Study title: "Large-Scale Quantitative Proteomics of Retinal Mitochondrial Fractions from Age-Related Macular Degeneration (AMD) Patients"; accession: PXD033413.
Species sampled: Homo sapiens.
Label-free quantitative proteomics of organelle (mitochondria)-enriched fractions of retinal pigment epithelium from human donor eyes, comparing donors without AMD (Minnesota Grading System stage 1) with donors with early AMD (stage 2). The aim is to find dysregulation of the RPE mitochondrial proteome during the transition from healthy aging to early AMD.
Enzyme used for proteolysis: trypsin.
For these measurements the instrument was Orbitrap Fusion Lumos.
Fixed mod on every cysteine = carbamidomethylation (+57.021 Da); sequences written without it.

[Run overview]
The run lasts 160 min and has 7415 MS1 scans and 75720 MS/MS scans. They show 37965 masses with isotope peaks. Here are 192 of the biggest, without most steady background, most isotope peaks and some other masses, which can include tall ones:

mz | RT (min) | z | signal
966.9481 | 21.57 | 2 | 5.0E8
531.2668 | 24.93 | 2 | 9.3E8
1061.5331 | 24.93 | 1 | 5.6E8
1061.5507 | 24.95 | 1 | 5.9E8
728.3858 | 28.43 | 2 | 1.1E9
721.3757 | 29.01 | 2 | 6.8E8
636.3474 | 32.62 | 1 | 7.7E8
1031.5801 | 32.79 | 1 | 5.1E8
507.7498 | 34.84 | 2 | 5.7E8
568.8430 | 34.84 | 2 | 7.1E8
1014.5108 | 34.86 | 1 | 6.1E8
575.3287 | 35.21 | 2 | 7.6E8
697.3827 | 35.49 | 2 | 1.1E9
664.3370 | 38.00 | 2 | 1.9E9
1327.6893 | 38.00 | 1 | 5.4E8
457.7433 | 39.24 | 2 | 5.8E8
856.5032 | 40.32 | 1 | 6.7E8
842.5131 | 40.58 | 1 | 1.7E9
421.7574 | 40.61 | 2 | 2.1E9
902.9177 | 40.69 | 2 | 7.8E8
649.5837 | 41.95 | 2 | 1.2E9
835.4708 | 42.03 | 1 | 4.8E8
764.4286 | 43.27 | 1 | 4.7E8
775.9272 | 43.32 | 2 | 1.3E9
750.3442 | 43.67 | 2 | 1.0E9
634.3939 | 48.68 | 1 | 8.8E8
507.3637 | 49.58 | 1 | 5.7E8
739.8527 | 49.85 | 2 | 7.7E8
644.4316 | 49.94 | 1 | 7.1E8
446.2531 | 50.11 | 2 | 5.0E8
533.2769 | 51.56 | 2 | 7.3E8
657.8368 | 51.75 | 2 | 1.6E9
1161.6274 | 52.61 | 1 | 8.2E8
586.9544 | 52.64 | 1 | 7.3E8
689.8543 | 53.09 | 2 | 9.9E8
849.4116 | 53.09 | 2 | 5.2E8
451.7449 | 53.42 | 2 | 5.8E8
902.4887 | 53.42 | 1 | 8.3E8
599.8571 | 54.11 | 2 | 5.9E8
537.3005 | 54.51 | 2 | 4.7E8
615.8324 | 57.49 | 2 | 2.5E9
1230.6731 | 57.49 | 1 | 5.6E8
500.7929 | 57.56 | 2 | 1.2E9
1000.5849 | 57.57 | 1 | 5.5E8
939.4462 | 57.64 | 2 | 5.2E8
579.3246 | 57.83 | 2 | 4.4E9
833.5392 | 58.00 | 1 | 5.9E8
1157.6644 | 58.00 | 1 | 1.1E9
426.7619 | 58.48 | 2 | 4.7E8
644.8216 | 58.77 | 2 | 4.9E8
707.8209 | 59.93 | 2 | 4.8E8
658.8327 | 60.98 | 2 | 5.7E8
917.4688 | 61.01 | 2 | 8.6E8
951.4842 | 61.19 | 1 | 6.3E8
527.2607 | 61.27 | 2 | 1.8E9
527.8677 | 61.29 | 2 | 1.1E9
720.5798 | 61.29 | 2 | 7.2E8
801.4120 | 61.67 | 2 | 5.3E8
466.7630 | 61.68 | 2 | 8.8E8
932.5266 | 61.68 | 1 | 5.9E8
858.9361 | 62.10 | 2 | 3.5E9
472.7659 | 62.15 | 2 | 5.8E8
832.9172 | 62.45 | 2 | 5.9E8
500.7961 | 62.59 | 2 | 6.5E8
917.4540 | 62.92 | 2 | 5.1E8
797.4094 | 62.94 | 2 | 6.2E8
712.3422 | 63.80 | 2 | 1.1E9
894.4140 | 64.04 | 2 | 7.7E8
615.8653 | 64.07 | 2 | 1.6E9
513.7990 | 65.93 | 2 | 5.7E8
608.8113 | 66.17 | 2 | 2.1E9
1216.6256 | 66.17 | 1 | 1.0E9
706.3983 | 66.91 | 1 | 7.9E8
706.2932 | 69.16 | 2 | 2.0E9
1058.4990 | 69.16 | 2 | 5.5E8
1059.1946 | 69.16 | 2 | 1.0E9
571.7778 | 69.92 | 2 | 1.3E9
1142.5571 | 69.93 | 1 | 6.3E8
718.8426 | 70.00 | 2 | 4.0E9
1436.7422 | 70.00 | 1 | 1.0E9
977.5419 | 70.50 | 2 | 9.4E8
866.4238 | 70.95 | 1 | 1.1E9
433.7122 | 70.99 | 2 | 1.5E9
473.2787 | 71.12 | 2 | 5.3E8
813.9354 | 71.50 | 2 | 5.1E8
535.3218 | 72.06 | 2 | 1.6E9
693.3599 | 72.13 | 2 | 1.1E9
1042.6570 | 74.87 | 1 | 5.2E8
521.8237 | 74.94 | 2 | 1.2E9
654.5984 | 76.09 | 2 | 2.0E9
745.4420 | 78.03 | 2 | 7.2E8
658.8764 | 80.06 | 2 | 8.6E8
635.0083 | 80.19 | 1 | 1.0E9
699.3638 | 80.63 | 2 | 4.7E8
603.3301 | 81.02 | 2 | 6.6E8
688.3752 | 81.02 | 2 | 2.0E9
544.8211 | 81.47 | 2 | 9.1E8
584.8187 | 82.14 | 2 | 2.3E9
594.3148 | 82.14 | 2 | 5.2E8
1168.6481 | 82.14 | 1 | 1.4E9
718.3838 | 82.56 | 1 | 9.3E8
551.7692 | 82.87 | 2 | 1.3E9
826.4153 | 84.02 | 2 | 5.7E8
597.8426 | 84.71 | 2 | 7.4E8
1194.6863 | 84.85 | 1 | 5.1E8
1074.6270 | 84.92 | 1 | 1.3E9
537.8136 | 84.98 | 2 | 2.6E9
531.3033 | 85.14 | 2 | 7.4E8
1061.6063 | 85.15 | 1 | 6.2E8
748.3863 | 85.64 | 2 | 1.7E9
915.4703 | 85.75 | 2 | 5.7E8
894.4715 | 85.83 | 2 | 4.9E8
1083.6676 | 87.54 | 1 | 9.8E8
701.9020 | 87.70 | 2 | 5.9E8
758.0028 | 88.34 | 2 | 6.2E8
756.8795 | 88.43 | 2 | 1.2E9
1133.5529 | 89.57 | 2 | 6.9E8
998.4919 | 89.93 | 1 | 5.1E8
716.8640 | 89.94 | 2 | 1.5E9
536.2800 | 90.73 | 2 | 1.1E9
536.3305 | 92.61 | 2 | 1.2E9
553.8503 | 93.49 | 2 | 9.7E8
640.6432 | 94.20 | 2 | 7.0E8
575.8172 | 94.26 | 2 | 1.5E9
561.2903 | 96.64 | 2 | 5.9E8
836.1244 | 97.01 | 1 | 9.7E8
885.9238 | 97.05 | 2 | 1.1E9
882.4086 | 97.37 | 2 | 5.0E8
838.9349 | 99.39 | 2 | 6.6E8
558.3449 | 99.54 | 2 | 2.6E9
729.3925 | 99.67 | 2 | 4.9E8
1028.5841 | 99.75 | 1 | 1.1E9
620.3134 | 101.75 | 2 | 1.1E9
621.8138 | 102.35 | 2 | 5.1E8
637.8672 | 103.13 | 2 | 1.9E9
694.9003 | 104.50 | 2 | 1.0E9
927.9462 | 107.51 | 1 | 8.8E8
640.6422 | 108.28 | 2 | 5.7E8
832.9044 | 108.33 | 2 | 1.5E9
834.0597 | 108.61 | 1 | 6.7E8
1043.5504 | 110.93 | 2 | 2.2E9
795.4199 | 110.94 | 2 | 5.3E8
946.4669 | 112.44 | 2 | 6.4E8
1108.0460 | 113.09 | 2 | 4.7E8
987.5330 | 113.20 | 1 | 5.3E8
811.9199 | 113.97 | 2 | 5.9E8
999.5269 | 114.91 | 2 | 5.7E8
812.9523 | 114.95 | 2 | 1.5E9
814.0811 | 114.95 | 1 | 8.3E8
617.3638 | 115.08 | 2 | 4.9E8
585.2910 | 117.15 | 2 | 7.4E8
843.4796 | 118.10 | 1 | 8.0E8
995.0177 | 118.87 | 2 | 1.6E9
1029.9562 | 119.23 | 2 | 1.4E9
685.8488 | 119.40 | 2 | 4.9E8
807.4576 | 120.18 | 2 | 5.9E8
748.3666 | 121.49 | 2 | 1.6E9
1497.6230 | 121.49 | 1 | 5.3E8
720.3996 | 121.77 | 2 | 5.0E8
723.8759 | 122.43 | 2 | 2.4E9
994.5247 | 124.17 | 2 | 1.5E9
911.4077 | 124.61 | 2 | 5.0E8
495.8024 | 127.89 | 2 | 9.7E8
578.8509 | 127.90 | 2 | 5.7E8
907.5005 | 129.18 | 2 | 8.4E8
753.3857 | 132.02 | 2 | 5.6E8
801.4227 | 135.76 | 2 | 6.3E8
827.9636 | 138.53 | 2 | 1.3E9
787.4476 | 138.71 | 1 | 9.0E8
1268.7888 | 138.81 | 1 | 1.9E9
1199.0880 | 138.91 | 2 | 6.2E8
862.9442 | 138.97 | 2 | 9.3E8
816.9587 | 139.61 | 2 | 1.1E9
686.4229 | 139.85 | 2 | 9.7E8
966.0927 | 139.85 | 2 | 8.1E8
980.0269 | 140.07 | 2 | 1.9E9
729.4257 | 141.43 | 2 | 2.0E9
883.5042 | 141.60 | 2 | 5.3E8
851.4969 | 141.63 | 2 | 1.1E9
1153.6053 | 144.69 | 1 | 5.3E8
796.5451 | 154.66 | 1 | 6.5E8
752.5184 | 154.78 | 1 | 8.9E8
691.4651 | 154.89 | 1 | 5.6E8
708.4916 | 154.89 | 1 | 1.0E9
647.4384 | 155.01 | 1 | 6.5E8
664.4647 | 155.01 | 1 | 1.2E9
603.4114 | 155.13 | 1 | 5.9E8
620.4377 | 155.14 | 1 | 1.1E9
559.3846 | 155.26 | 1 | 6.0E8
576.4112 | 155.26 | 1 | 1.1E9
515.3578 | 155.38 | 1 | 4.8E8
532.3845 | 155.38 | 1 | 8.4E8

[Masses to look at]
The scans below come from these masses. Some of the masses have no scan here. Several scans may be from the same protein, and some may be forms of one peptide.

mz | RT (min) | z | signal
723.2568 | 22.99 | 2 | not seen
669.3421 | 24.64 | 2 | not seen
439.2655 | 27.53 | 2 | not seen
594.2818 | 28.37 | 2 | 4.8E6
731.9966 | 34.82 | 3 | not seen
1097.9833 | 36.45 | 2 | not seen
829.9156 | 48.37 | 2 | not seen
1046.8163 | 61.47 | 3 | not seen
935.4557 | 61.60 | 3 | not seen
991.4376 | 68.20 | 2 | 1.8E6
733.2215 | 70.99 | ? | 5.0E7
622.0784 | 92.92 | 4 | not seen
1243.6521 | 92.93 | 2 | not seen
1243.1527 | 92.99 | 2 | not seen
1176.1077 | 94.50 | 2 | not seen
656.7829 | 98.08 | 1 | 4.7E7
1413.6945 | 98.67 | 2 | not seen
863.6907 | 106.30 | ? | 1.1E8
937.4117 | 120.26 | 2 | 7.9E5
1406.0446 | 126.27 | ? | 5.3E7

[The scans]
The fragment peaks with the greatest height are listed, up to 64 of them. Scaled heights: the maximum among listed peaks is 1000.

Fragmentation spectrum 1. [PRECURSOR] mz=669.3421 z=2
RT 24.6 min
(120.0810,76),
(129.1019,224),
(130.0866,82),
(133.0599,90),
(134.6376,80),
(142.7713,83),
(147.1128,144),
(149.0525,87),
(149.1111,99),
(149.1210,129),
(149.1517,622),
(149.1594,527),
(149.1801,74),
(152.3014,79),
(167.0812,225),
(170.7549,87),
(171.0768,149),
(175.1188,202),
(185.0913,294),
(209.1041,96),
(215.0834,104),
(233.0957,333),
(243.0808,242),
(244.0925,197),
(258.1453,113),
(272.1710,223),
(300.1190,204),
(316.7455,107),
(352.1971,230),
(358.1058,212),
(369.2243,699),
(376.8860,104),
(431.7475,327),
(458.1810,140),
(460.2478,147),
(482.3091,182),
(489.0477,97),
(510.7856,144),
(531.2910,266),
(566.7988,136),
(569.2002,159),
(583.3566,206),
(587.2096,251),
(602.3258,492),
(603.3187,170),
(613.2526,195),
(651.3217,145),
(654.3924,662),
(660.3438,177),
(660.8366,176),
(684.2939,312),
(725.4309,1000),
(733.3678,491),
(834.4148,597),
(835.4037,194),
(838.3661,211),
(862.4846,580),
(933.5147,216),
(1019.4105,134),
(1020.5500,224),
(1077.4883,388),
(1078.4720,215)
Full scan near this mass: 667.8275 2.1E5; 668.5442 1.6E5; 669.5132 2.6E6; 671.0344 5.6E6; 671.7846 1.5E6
Peak assignments: y1 +R at 175.1188; y2 +P at 272.1710; y3 +P at 369.2243; y4 +L at 482.3091; y5 +T at 583.3566; y6 +A at 654.3924; y7 +A at 725.4309; y8 +H at 862.4846; y8++ at 431.7475; y9 +A at 933.5147; y10 +S at 1020.5500; y10++ at 510.7856; b6 at 613.2526; b7 +A at 684.2939; y3-NH3 at 352.1971; b2-H2O at 171.0768; b3-H2O at 300.1190; b5-H2O at 458.1810; b9-H2O at 838.3661; p-H2O++ at 660.3438; p-NH3++ at 660.8366; internal AH at 209.1041
Possible identities: {"STESAHAATLPPR": 0.99}
From: Spectrin beta chain, non-erythrocytic 2 (SPTBN2, O15020)

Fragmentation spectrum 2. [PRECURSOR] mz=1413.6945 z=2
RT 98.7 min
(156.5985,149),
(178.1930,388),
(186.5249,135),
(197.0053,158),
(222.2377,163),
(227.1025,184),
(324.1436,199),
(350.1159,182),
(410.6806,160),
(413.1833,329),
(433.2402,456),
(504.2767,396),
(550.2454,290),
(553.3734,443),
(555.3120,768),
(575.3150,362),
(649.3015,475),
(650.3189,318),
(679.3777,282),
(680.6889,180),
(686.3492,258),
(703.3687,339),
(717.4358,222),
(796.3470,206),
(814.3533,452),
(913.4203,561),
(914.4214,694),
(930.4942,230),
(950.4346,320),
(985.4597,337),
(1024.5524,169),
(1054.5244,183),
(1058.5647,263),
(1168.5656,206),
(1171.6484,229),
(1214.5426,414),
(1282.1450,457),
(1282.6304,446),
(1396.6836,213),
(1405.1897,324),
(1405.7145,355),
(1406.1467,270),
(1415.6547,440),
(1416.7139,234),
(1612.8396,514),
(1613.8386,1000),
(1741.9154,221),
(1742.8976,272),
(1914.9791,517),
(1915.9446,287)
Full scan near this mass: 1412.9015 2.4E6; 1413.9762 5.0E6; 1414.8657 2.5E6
Peak assignments: y4 at 433.2402; y5 +A at 504.2767; y6 +A at 575.3150; y7 +Q at 703.3687; y9 +NI at 930.4942; y10 +Q at 1058.5647; y13 +ATW at 1416.7139; y15 +PV at 1612.8396; y16 +E at 1741.9154; b6 at 814.3533; b7 +V at 913.4203; b10 +ATE at 1214.5426; y7-NH3 at 686.3492; b6-H2O at 796.3470; p-NH3++ at 1405.1897; internal PEW at 413.1833
Possible identities: {"TYPEWHVATEPVATWQNIQAAGTQK": 0.90}
From: Deoxyguanosine kinase, mitochondrial (DGUOK, Q16854)

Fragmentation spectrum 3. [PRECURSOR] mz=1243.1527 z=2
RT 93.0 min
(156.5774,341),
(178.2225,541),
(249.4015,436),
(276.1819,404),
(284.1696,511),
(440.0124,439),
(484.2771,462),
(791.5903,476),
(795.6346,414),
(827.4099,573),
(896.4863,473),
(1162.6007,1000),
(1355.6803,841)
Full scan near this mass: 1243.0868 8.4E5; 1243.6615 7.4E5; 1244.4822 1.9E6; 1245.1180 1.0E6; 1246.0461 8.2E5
Peak assignments: y2 +HK at 284.1696; y7 at 896.4863; y11 at 1355.6803; b5 at 484.2771
Possible identities: {"GIELAYLEQLHGQHEAWLIHK": 0.60}
From: Deoxyguanosine kinase, mitochondrial (DGUOK, Q16854), if the peptide is right

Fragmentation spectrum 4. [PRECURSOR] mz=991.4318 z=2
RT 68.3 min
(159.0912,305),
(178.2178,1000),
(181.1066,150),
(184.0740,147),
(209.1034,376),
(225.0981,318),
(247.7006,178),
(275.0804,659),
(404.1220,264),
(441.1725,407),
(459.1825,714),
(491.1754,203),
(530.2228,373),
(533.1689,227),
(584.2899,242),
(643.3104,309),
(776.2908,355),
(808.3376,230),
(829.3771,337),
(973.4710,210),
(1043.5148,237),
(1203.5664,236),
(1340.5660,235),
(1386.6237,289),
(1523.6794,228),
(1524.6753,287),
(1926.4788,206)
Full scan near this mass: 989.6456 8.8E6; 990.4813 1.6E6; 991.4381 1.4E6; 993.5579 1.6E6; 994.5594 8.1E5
Peak assignments: y4 at 459.1825; y5 +A at 530.2228; y6 +L at 643.3104; y7 +W at 829.3771; y9 +TI at 1043.5148; b2 +NC at 275.0804; b3 +E at 404.1220; b4 +E at 533.1689; b6 +KD at 776.2908; b12 at 1523.6794; y4-H2O at 441.1725; internal AH-CO at 181.1066; internal AH at 209.1034; internal HS at 225.0981; imm. W at 159.0912; b12 isotope at 1524.6753
Possible identities: {"NCEEKDYTIWLAHSTD": 0.99}
From: Sortilin (SORT1, Q99523)

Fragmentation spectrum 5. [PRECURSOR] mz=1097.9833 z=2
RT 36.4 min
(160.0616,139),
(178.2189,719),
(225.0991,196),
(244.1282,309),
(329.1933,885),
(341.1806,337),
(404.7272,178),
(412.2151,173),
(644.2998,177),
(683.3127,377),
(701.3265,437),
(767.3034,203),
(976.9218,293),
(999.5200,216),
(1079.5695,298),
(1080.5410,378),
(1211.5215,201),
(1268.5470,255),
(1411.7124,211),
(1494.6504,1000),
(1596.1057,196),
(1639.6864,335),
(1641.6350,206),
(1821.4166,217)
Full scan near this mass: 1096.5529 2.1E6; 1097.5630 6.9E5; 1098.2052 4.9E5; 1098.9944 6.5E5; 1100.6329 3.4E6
Peak assignments: y3 +GPR at 329.1933; y6 +EAN(deam) at 644.2998; y13 at 1211.5215; y14 +G at 1268.5470; y16 +PE at 1494.6504; y20++ at 976.9218; b6 at 701.3265; b6-H2O at 683.3127; internal HS at 225.0991
Possible identities: {"LEHSSFPEGPGPGSGDEAN(deam)GPR": 0.90}
From: Spectrin beta chain, non-erythrocytic 2 (SPTBN2, O15020)

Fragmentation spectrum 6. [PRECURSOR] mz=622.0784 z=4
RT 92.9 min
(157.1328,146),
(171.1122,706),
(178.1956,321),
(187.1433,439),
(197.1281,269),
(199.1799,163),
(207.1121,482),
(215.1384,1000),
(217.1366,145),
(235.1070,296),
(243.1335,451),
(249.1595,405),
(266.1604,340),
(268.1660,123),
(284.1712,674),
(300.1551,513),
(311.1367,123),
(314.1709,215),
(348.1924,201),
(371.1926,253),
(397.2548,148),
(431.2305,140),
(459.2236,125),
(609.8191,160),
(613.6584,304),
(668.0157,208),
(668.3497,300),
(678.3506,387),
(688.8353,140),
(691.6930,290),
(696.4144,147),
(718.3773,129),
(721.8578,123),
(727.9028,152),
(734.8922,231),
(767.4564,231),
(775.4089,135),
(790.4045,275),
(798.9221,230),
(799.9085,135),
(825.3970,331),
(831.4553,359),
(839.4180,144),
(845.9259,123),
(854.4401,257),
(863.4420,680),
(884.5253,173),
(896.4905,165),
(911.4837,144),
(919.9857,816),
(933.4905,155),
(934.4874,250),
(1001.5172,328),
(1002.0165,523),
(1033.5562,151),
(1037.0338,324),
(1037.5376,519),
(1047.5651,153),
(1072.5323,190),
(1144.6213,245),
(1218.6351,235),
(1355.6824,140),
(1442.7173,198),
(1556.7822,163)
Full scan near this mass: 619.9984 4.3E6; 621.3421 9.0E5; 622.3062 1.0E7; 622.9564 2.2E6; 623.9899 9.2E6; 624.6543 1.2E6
Peak assignments: y2 +HK at 284.1712; y3 +I at 397.2548; y5 +WL at 696.4144; y6 +A at 767.4564; y7 +E at 896.4905; y8 +H at 1033.5562; y10 +GQ at 1218.6351; y10++ at 609.8191; y11 +H at 1355.6824; y11++ at 678.3506; y12++ +L at 734.8922; y13++ +Q at 798.9221; y14++ +E at 863.4420; y15++ +L at 919.9857; y15+++ at 613.6584; y16++ +Y at 1001.5172; y16+++ at 668.0157; y17++ +A at 1037.0338; y17+++ at 691.6930; b2 +GI at 171.1122; b3 +E at 300.1551; y2-H2O at 266.1604; y13-NH3++ at 790.4045; y14-H2O++ at 854.4401; internal AY-CO at 207.1121; internal IE-CO at 215.1384; internal AY at 235.1070; internal IE at 243.1335; internal ELA at 314.1709; internal LAY at 348.1924; internal LEQ at 371.1926; y16+++ isotope at 668.3497; y16++ isotope at 1002.0165; y17++ isotope at 1037.5376
Possible identities: {"GIELAYLEQLHGQHEAWLIHK": 0.99}
From: Deoxyguanosine kinase, mitochondrial (DGUOK, Q16854)

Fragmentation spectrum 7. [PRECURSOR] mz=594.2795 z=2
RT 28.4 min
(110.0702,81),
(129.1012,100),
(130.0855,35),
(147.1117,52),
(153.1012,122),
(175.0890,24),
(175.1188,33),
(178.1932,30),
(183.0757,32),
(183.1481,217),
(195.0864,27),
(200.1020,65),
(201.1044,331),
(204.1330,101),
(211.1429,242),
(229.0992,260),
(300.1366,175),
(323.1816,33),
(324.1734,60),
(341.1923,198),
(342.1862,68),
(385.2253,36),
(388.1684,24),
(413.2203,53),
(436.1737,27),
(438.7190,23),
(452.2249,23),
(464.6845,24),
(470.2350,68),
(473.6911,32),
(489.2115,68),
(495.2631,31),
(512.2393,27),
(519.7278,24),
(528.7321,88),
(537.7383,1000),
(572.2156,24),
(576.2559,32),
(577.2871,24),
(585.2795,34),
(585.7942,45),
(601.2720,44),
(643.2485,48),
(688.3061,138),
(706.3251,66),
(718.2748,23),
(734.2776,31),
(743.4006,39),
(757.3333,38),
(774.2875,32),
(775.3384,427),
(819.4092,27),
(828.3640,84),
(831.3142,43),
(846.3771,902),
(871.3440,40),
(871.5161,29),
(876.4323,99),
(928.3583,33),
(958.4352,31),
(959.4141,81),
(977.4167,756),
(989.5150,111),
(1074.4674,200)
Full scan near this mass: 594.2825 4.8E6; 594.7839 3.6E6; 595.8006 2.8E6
Peak assignments: y1 +K at 147.1117; y2 +G at 204.1330; y3 +H at 341.1923; y4 +E at 470.2350; y5 +M at 601.2720; y6 +S at 688.3061; y7 +S at 775.3384; y7++ at 388.1684; y8 +A at 846.3771; y9 +M at 977.4167; y9++ at 489.2115; y10 +P at 1074.4674; y10++ at 537.7383; b2 +LP at 211.1429; b3 +M at 342.1862; b4 +A at 413.2203; y1-H2O at 129.1012; y1-NH3 at 130.0855; y3-H2O at 323.1816; y4-H2O at 452.2249; y7-H2O at 757.3333; y8-H2O at 828.3640; y9-H2O at 959.4141; y10-H2O++ at 528.7321; b3-H2O at 324.1734; a2 at 183.1481; a4 at 385.2253; p-H2O++ at 585.2795; internal HG at 195.0864; internal PM-CO at 201.1044; internal PM at 229.0992; internal PMA at 300.1366; imm. H at 110.0702
Possible identities: {"LPMASSMEHGK": 0.99}
From: Spectrin beta chain, non-erythrocytic 2 (SPTBN2, O15020)

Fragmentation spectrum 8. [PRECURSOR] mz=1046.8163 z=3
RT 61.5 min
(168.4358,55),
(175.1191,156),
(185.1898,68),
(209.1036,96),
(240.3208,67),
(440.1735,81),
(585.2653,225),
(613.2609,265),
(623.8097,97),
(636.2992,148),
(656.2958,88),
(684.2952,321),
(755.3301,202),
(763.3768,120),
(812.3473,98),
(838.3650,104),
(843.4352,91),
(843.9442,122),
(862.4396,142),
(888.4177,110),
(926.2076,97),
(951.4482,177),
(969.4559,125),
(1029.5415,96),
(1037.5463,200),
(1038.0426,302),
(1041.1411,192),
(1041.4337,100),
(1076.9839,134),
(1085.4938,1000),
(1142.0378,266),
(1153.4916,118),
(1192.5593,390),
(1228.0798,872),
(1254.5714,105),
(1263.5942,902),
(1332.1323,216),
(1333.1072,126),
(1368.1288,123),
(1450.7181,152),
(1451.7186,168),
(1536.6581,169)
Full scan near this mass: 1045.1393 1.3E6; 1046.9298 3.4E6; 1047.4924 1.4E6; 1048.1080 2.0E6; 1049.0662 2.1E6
Compared with scan 1, this peptide measures about 1800.76 Da heavier. The peaks in common include scan 1's b6, b7 and y1. Moved by the same mass, divided by the ion's charge: scan 1's y8++ to 1332.1323 (y24++ here).
Peak assignments: y1 +R at 175.1191; y5 at 636.2992; y9 at 1153.4916; y13 at 1536.6581; y19++ at 1085.4938; y20++ +L at 1142.0378; y21++ +T at 1192.5593; y22++ +A at 1228.0798; y23++ +A at 1263.5942; y24++ +H at 1332.1323; b6 at 613.2609; b7 +A at 684.2952; b8 +A at 755.3301; b10 +TL at 969.4559; y7-NH3++ at 440.1735; y19-NH3++ at 1076.9839; b9-H2O at 838.3650; b10-H2O at 951.4482; a6 at 585.2653; a7 at 656.2958; p-NH3+++ at 1041.1411; internal AH at 209.1036
Possible identities: {"STESAHAATLPPRGPEPSAQEQMEGMLCR": 0.90}
From: Spectrin beta chain, non-erythrocytic 2 (SPTBN2, O15020)

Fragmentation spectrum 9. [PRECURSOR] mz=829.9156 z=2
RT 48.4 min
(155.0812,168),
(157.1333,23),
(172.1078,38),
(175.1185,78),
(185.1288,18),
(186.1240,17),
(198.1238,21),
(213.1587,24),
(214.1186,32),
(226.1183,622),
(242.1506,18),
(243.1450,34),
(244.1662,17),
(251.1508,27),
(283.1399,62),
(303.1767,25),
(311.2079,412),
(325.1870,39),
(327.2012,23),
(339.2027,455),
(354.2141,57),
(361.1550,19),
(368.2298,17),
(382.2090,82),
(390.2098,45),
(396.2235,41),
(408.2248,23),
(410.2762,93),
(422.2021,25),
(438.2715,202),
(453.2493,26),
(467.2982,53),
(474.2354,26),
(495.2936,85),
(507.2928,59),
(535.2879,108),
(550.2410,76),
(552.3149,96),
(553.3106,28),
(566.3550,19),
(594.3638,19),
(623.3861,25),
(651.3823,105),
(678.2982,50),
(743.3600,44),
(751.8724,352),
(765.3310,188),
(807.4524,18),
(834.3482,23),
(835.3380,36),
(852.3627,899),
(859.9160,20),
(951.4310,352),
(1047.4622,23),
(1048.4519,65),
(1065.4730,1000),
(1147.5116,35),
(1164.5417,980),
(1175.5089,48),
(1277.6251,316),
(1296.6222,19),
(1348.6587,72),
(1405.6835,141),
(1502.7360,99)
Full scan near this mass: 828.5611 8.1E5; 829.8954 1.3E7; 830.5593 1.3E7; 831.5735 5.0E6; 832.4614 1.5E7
Peak assignments: y1 +R at 175.1185; y2 +Q at 303.1767; y3 +S at 390.2098; y4 +C at 550.2410; y5 +Q at 678.2982; y6 +S at 765.3310; y7 +S at 852.3627; y8 +V at 951.4310; y9 +N at 1065.4730; y10 +V at 1164.5417; y11 +I at 1277.6251; y12 +A at 1348.6587; y13 +G at 1405.6835; y14 +P at 1502.7360; y14++ at 751.8724; b5 at 382.2090; b6 +I at 495.2936; b7 +V at 594.3638; y7-H2O at 834.3482; y7-NH3 at 835.3380; y9-H2O at 1047.4622; y9-NH3 at 1048.4519; y10-NH3 at 1147.5116; y14-NH3++ at 743.3600; a5 at 354.2141; a6 at 467.2982; internal PG at 155.0812; internal AI-CO at 157.1333; internal AI at 185.1288; internal VN-CO at 186.1240; internal IV at 213.1587; internal VN at 214.1186; internal PGA at 226.1183; internal GAI at 242.1506; internal VPGA at 325.1870; internal IVN at 327.2012; internal PGAI at 339.2027; internal PGAIV at 438.2715; internal PGAIVN at 552.3149
Possible identities: {"GVPGAIVNVSSQCSQR": 0.99}
From: L-xylulose reductase (DCXR, Q7Z4W1)

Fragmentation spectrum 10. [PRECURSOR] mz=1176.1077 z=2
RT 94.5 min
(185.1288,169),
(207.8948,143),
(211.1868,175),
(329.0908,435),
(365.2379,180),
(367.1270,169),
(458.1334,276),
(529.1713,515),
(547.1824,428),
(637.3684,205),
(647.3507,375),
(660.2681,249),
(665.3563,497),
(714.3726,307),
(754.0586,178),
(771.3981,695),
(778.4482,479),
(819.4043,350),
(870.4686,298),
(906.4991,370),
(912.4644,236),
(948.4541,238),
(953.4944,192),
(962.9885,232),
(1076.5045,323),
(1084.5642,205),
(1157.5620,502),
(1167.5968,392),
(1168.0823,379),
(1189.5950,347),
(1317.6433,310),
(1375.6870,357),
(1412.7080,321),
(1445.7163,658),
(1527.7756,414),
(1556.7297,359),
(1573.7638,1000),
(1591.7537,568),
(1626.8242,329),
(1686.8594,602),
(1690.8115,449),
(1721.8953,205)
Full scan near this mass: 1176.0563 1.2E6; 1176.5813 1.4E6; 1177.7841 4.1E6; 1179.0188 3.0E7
Peak assignments: y7 at 819.4043; y8 +E at 948.4541; y9 +Q at 1076.5045; y10 +L at 1189.5950; y11 +Q at 1317.6433; y12 +Q at 1445.7163; y13 +Q at 1573.7638; y14 +L at 1686.8594; y15++ +H at 912.4644; y16++ +T at 962.9885; b2 +IA at 185.1288; b6 at 665.3563; b7 +L at 778.4482; b8 +Q at 906.4991; y13-NH3 at 1556.7297; b6-H2O at 647.3507; a6 at 637.3684; p-NH3++ at 1167.5968
Possible identities: {"IAEITHLQQQLQESQQMLGR": 0.99}
From: Intersectin-1 (ITSN1, Q15811)

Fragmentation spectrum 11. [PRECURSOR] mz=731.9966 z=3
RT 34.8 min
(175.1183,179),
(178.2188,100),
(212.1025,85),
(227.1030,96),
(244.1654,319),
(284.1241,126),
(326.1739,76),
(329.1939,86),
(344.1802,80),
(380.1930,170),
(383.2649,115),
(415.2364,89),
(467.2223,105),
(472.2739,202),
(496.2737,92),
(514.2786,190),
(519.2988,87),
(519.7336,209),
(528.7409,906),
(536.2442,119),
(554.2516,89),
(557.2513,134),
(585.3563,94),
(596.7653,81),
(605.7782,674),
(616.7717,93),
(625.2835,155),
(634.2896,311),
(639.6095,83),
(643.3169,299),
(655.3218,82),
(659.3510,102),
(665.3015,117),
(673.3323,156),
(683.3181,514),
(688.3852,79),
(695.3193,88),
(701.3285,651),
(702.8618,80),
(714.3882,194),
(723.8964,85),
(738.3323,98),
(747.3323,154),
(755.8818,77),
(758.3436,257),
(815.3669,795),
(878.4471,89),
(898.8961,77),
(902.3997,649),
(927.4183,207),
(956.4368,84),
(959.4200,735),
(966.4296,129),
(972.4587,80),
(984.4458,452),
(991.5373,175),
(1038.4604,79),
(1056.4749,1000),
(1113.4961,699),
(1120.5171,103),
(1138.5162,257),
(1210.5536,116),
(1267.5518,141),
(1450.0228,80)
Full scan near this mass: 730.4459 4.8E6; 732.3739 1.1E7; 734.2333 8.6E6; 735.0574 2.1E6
Compared with scan 5, this peptide measures about 0.98 Da lighter. The peaks in common include scan 5's b6 and y3. Shifted by that mass: scan 5's y6 to 643.3169, y13 to 1210.5536.
Peak assignments: y1 +R at 175.1183; y3 +GP at 329.1939; y5 +AN at 514.2786; y6 +E at 643.3169; y7 +D at 758.3436; y8 +G at 815.3669; y9 +S at 902.3997; y10 +G at 959.4200; y11 +P at 1056.4749; y11++ at 528.7409; y12 +G at 1113.4961; y12++ at 557.2513; y13 +P at 1210.5536; y13++ at 605.7782; y14++ +G at 634.2896; y16++ +PE at 747.3323; b3 +LEH at 380.1930; b4 +S at 467.2223; b5 +S at 554.2516; b6 +F at 701.3285; b8 +PE at 927.4183; b9 +G at 984.4458; b11 +PG at 1138.5162; y11-H2O at 1038.4604; y11-H2O++ at 519.7336; y13-H2O++ at 596.7653; y14-H2O++ at 625.2835; y16-H2O++ at 738.3323; y19-H2O++ at 898.8961; b5-H2O at 536.2442; b6-H2O at 683.3181; b9-H2O at 966.4296; b11-H2O at 1120.5171; a6 at 673.3323; internal GPG at 212.1025; internal PE at 227.1030; internal PEG at 284.1241
Possible identities: {"LEHSSFPEGPGPGSGDEANGPR": 0.99}
From: Spectrin beta chain, non-erythrocytic 2 (SPTBN2, O15020)

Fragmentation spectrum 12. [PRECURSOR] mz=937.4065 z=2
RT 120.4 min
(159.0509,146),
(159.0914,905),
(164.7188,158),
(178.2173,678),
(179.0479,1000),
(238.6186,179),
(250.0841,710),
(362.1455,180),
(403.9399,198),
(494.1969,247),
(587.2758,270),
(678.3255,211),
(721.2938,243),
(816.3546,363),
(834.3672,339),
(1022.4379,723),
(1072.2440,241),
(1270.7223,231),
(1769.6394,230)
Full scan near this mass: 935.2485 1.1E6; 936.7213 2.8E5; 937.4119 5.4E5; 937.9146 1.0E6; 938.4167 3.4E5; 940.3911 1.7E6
Peak assignments: y1 +C at 179.0479; y2 +A at 250.0841; y9 at 1022.4379; b5 at 494.1969; b8-H2O at 721.2938; b9-H2O at 834.3672; imm. W at 159.0914
Possible identities: {"SGM(ox)TTGSTLPVEGGFWAC": 0.60}
From: L-xylulose reductase (DCXR, Q7Z4W1), if the peptide is right

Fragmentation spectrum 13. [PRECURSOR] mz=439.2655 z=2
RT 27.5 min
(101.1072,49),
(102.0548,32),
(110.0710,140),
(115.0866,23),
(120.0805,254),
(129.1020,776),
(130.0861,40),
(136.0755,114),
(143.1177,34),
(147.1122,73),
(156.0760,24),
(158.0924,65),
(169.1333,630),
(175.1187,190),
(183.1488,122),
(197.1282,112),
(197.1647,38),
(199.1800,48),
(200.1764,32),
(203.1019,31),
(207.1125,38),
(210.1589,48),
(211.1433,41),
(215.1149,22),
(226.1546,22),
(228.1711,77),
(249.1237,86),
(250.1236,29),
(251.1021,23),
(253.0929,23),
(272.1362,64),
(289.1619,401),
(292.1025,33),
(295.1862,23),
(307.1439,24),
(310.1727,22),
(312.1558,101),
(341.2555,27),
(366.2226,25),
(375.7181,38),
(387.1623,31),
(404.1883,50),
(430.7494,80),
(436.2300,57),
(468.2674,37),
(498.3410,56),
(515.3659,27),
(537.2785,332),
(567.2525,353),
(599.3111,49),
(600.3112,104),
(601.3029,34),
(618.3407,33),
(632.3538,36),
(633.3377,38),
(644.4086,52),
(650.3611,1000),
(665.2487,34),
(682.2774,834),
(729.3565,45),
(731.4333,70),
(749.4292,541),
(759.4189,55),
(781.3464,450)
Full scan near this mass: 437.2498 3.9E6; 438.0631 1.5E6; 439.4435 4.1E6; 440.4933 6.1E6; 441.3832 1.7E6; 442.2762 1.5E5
Peak assignments: y1 +R at 175.1187; y2 +N at 289.1619; y3 +F at 436.2300; y4 +T at 537.2785; y5 +I at 650.3611; y6 +V at 749.4292; b2 +KV at 228.1711; b3 +I at 341.2555; b5++ +TF at 295.1862; y1-NH3 at 158.0924; y2-NH3 at 272.1362; y5-H2O at 632.3538; y5-NH3 at 633.3377; b2-H2O at 210.1589; b2-NH3 at 211.1433; a1 at 101.1072; a2 at 200.1764; p-NH3++ at 430.7494; internal TF at 249.1237; imm. F at 120.0805
Possible identities: {"KVITFNR": 0.99}
From: Hypoxia up-regulated protein 1 (HYOU1, Q9Y4L1)

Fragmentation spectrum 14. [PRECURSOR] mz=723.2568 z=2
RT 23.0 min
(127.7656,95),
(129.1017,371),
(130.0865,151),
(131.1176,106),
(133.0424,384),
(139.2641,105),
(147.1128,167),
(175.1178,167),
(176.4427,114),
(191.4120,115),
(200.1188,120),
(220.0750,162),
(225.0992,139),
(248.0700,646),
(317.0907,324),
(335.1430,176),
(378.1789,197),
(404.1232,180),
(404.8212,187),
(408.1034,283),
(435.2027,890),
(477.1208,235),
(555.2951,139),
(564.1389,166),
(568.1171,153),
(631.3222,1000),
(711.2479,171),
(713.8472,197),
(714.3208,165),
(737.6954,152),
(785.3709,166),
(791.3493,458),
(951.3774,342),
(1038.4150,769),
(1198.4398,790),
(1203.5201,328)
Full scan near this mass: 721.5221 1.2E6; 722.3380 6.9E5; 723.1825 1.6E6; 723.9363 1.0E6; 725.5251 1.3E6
Peak assignments: y1 +K at 147.1128; y3 +CA at 378.1789; y4 +G at 435.2027; y6 +PV at 631.3222; y7 +C at 791.3493; y8 +C at 951.3774; y9 +S at 1038.4150; y10 +C at 1198.4398; b2 +SC at 248.0700; b3 +C at 408.1034; y1-H2O at 129.1017; y1-NH3 at 130.0865; b4-H2O at 477.1208; a2 at 220.0750; imm. C(cam) at 133.0424
Possible identities: {"SCCSCCPVGCAK": 0.99}
From: Metallothionein-1G (MT1G, P13640) (or a close relative)

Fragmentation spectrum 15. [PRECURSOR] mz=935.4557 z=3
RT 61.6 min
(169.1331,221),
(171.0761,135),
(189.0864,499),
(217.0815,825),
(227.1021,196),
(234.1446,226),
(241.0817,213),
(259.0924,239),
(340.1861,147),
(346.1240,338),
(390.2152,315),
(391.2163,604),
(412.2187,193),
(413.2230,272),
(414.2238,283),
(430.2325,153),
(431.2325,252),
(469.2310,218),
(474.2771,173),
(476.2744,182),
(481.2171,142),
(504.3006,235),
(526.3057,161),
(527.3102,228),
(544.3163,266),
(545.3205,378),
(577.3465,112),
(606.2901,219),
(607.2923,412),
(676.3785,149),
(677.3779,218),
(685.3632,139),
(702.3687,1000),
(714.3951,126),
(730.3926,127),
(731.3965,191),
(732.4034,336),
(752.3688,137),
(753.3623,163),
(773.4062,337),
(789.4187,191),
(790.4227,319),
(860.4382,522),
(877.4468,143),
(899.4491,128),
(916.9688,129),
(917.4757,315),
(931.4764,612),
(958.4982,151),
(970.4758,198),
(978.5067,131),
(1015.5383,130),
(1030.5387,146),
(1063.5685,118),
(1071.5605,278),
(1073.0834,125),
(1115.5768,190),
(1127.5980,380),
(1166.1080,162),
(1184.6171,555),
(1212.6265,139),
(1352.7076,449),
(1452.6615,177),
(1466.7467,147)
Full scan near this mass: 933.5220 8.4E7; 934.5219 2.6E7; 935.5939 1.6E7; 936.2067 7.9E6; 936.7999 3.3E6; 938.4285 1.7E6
Peak assignments: y2 +SK at 234.1446; y4 +LE at 476.2744; y6 +PE at 702.3687; y7 +A at 773.4062; y8 +S at 860.4382; y9 +A at 931.4764; y10 +V at 1030.5387; y11 +P at 1127.5980; y12 +G at 1184.6171; y14 +PA at 1352.7076; y15 +N at 1466.7467; y18++ +THQ at 916.9688; y21++ +PLV at 1071.5605; b2 +SE at 217.0815; b3 +E at 346.1240; b13 at 1452.6615; a2 at 189.0864; internal PE at 227.1021; internal EE-H2O at 241.0817; internal EE at 259.0924; internal PEL at 340.1861; internal PELE at 469.2310; internal THQN at 481.2171; internal PLVTHQ at 676.3785
Possible identities: {"SEEETSPLVTHQNPAGPVASAPELESK": 0.99}
From: Neutral amino acid transporter A (SLC1A4, P43007)

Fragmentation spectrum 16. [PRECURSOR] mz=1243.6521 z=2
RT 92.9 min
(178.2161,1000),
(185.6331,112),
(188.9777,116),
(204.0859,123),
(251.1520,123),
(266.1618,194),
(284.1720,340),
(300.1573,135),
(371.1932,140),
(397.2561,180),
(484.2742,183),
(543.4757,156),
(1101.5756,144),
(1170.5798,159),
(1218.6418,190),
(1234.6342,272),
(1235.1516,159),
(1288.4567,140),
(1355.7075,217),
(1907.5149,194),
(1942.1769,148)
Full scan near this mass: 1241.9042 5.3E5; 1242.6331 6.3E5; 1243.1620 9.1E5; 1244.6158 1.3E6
Peak assignments: y2 +HK at 284.1720; y3 +I at 397.2561; y10 at 1218.6418; y11 +H at 1355.7075; b3 +GIE at 300.1573; b5 +LA at 484.2742; b19++ at 1101.5756; y2-H2O at 266.1618; p-NH3++ at 1234.6342; internal LEQ at 371.1932
Possible identities: {"GIELAYLEQLHGQHEAWLIHK via the M+1 peak": 0.90}
From: Deoxyguanosine kinase, mitochondrial (DGUOK, Q16854)

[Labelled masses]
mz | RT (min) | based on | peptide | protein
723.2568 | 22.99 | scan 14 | SCCSCCPVGCAK | MT1G (or a close relative)
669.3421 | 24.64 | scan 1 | STESAHAATLPPR | SPTBN2
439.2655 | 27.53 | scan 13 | KVITFNR | HYOU1
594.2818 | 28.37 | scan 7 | LPMASSMEHGK | SPTBN2
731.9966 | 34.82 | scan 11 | LEHSSFPEGPGPGSGDEANGPR | SPTBN2
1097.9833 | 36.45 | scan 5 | LEHSSFPEGPGPGSGDEAN(deam)GPR | SPTBN2
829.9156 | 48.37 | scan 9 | GVPGAIVNVSSQCSQR | DCXR
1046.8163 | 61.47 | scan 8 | STESAHAATLPPRGPEPSAQEQMEGMLCR | SPTBN2
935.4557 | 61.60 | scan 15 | SEEETSPLVTHQNPAGPVASAPELESK | SLC1A4
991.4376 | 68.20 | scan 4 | NCEEKDYTIWLAHSTD | SORT1
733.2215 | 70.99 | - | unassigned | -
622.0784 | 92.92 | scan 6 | GIELAYLEQLHGQHEAWLIHK | DGUOK
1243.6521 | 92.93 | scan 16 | GIELAYLEQLHGQHEAWLIHK via the M+1 peak | DGUOK
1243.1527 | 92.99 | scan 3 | GIELAYLEQLHGQHEAWLIHK (uncertain) | DGUOK, if the peptide is right
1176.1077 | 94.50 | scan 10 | IAEITHLQQQLQESQQMLGR | ITSN1
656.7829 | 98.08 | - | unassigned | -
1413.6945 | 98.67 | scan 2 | TYPEWHVATEPVATWQNIQAAGTQK | DGUOK
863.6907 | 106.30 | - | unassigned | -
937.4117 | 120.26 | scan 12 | SGM(ox)TTGSTLPVEGGFWAC (uncertain) | DCXR, if the peptide is right
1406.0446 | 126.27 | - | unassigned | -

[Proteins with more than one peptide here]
- Scans 1, 5, 7, 8 and 11: 4 peptides of Spectrin beta chain, non-erythrocytic 2 (SPTBN2, O15020). These scans cover residues 1508-1518, 2158-2179 and 2199-2227 of its 2390 residues.
- Scans 2, 6 and 16: 2 peptides of Deoxyguanosine kinase, mitochondrial (DGUOK, Q16854). These scans cover residues 61-85 and 213-233 of its 277 residues. Scan 3 may belong here too.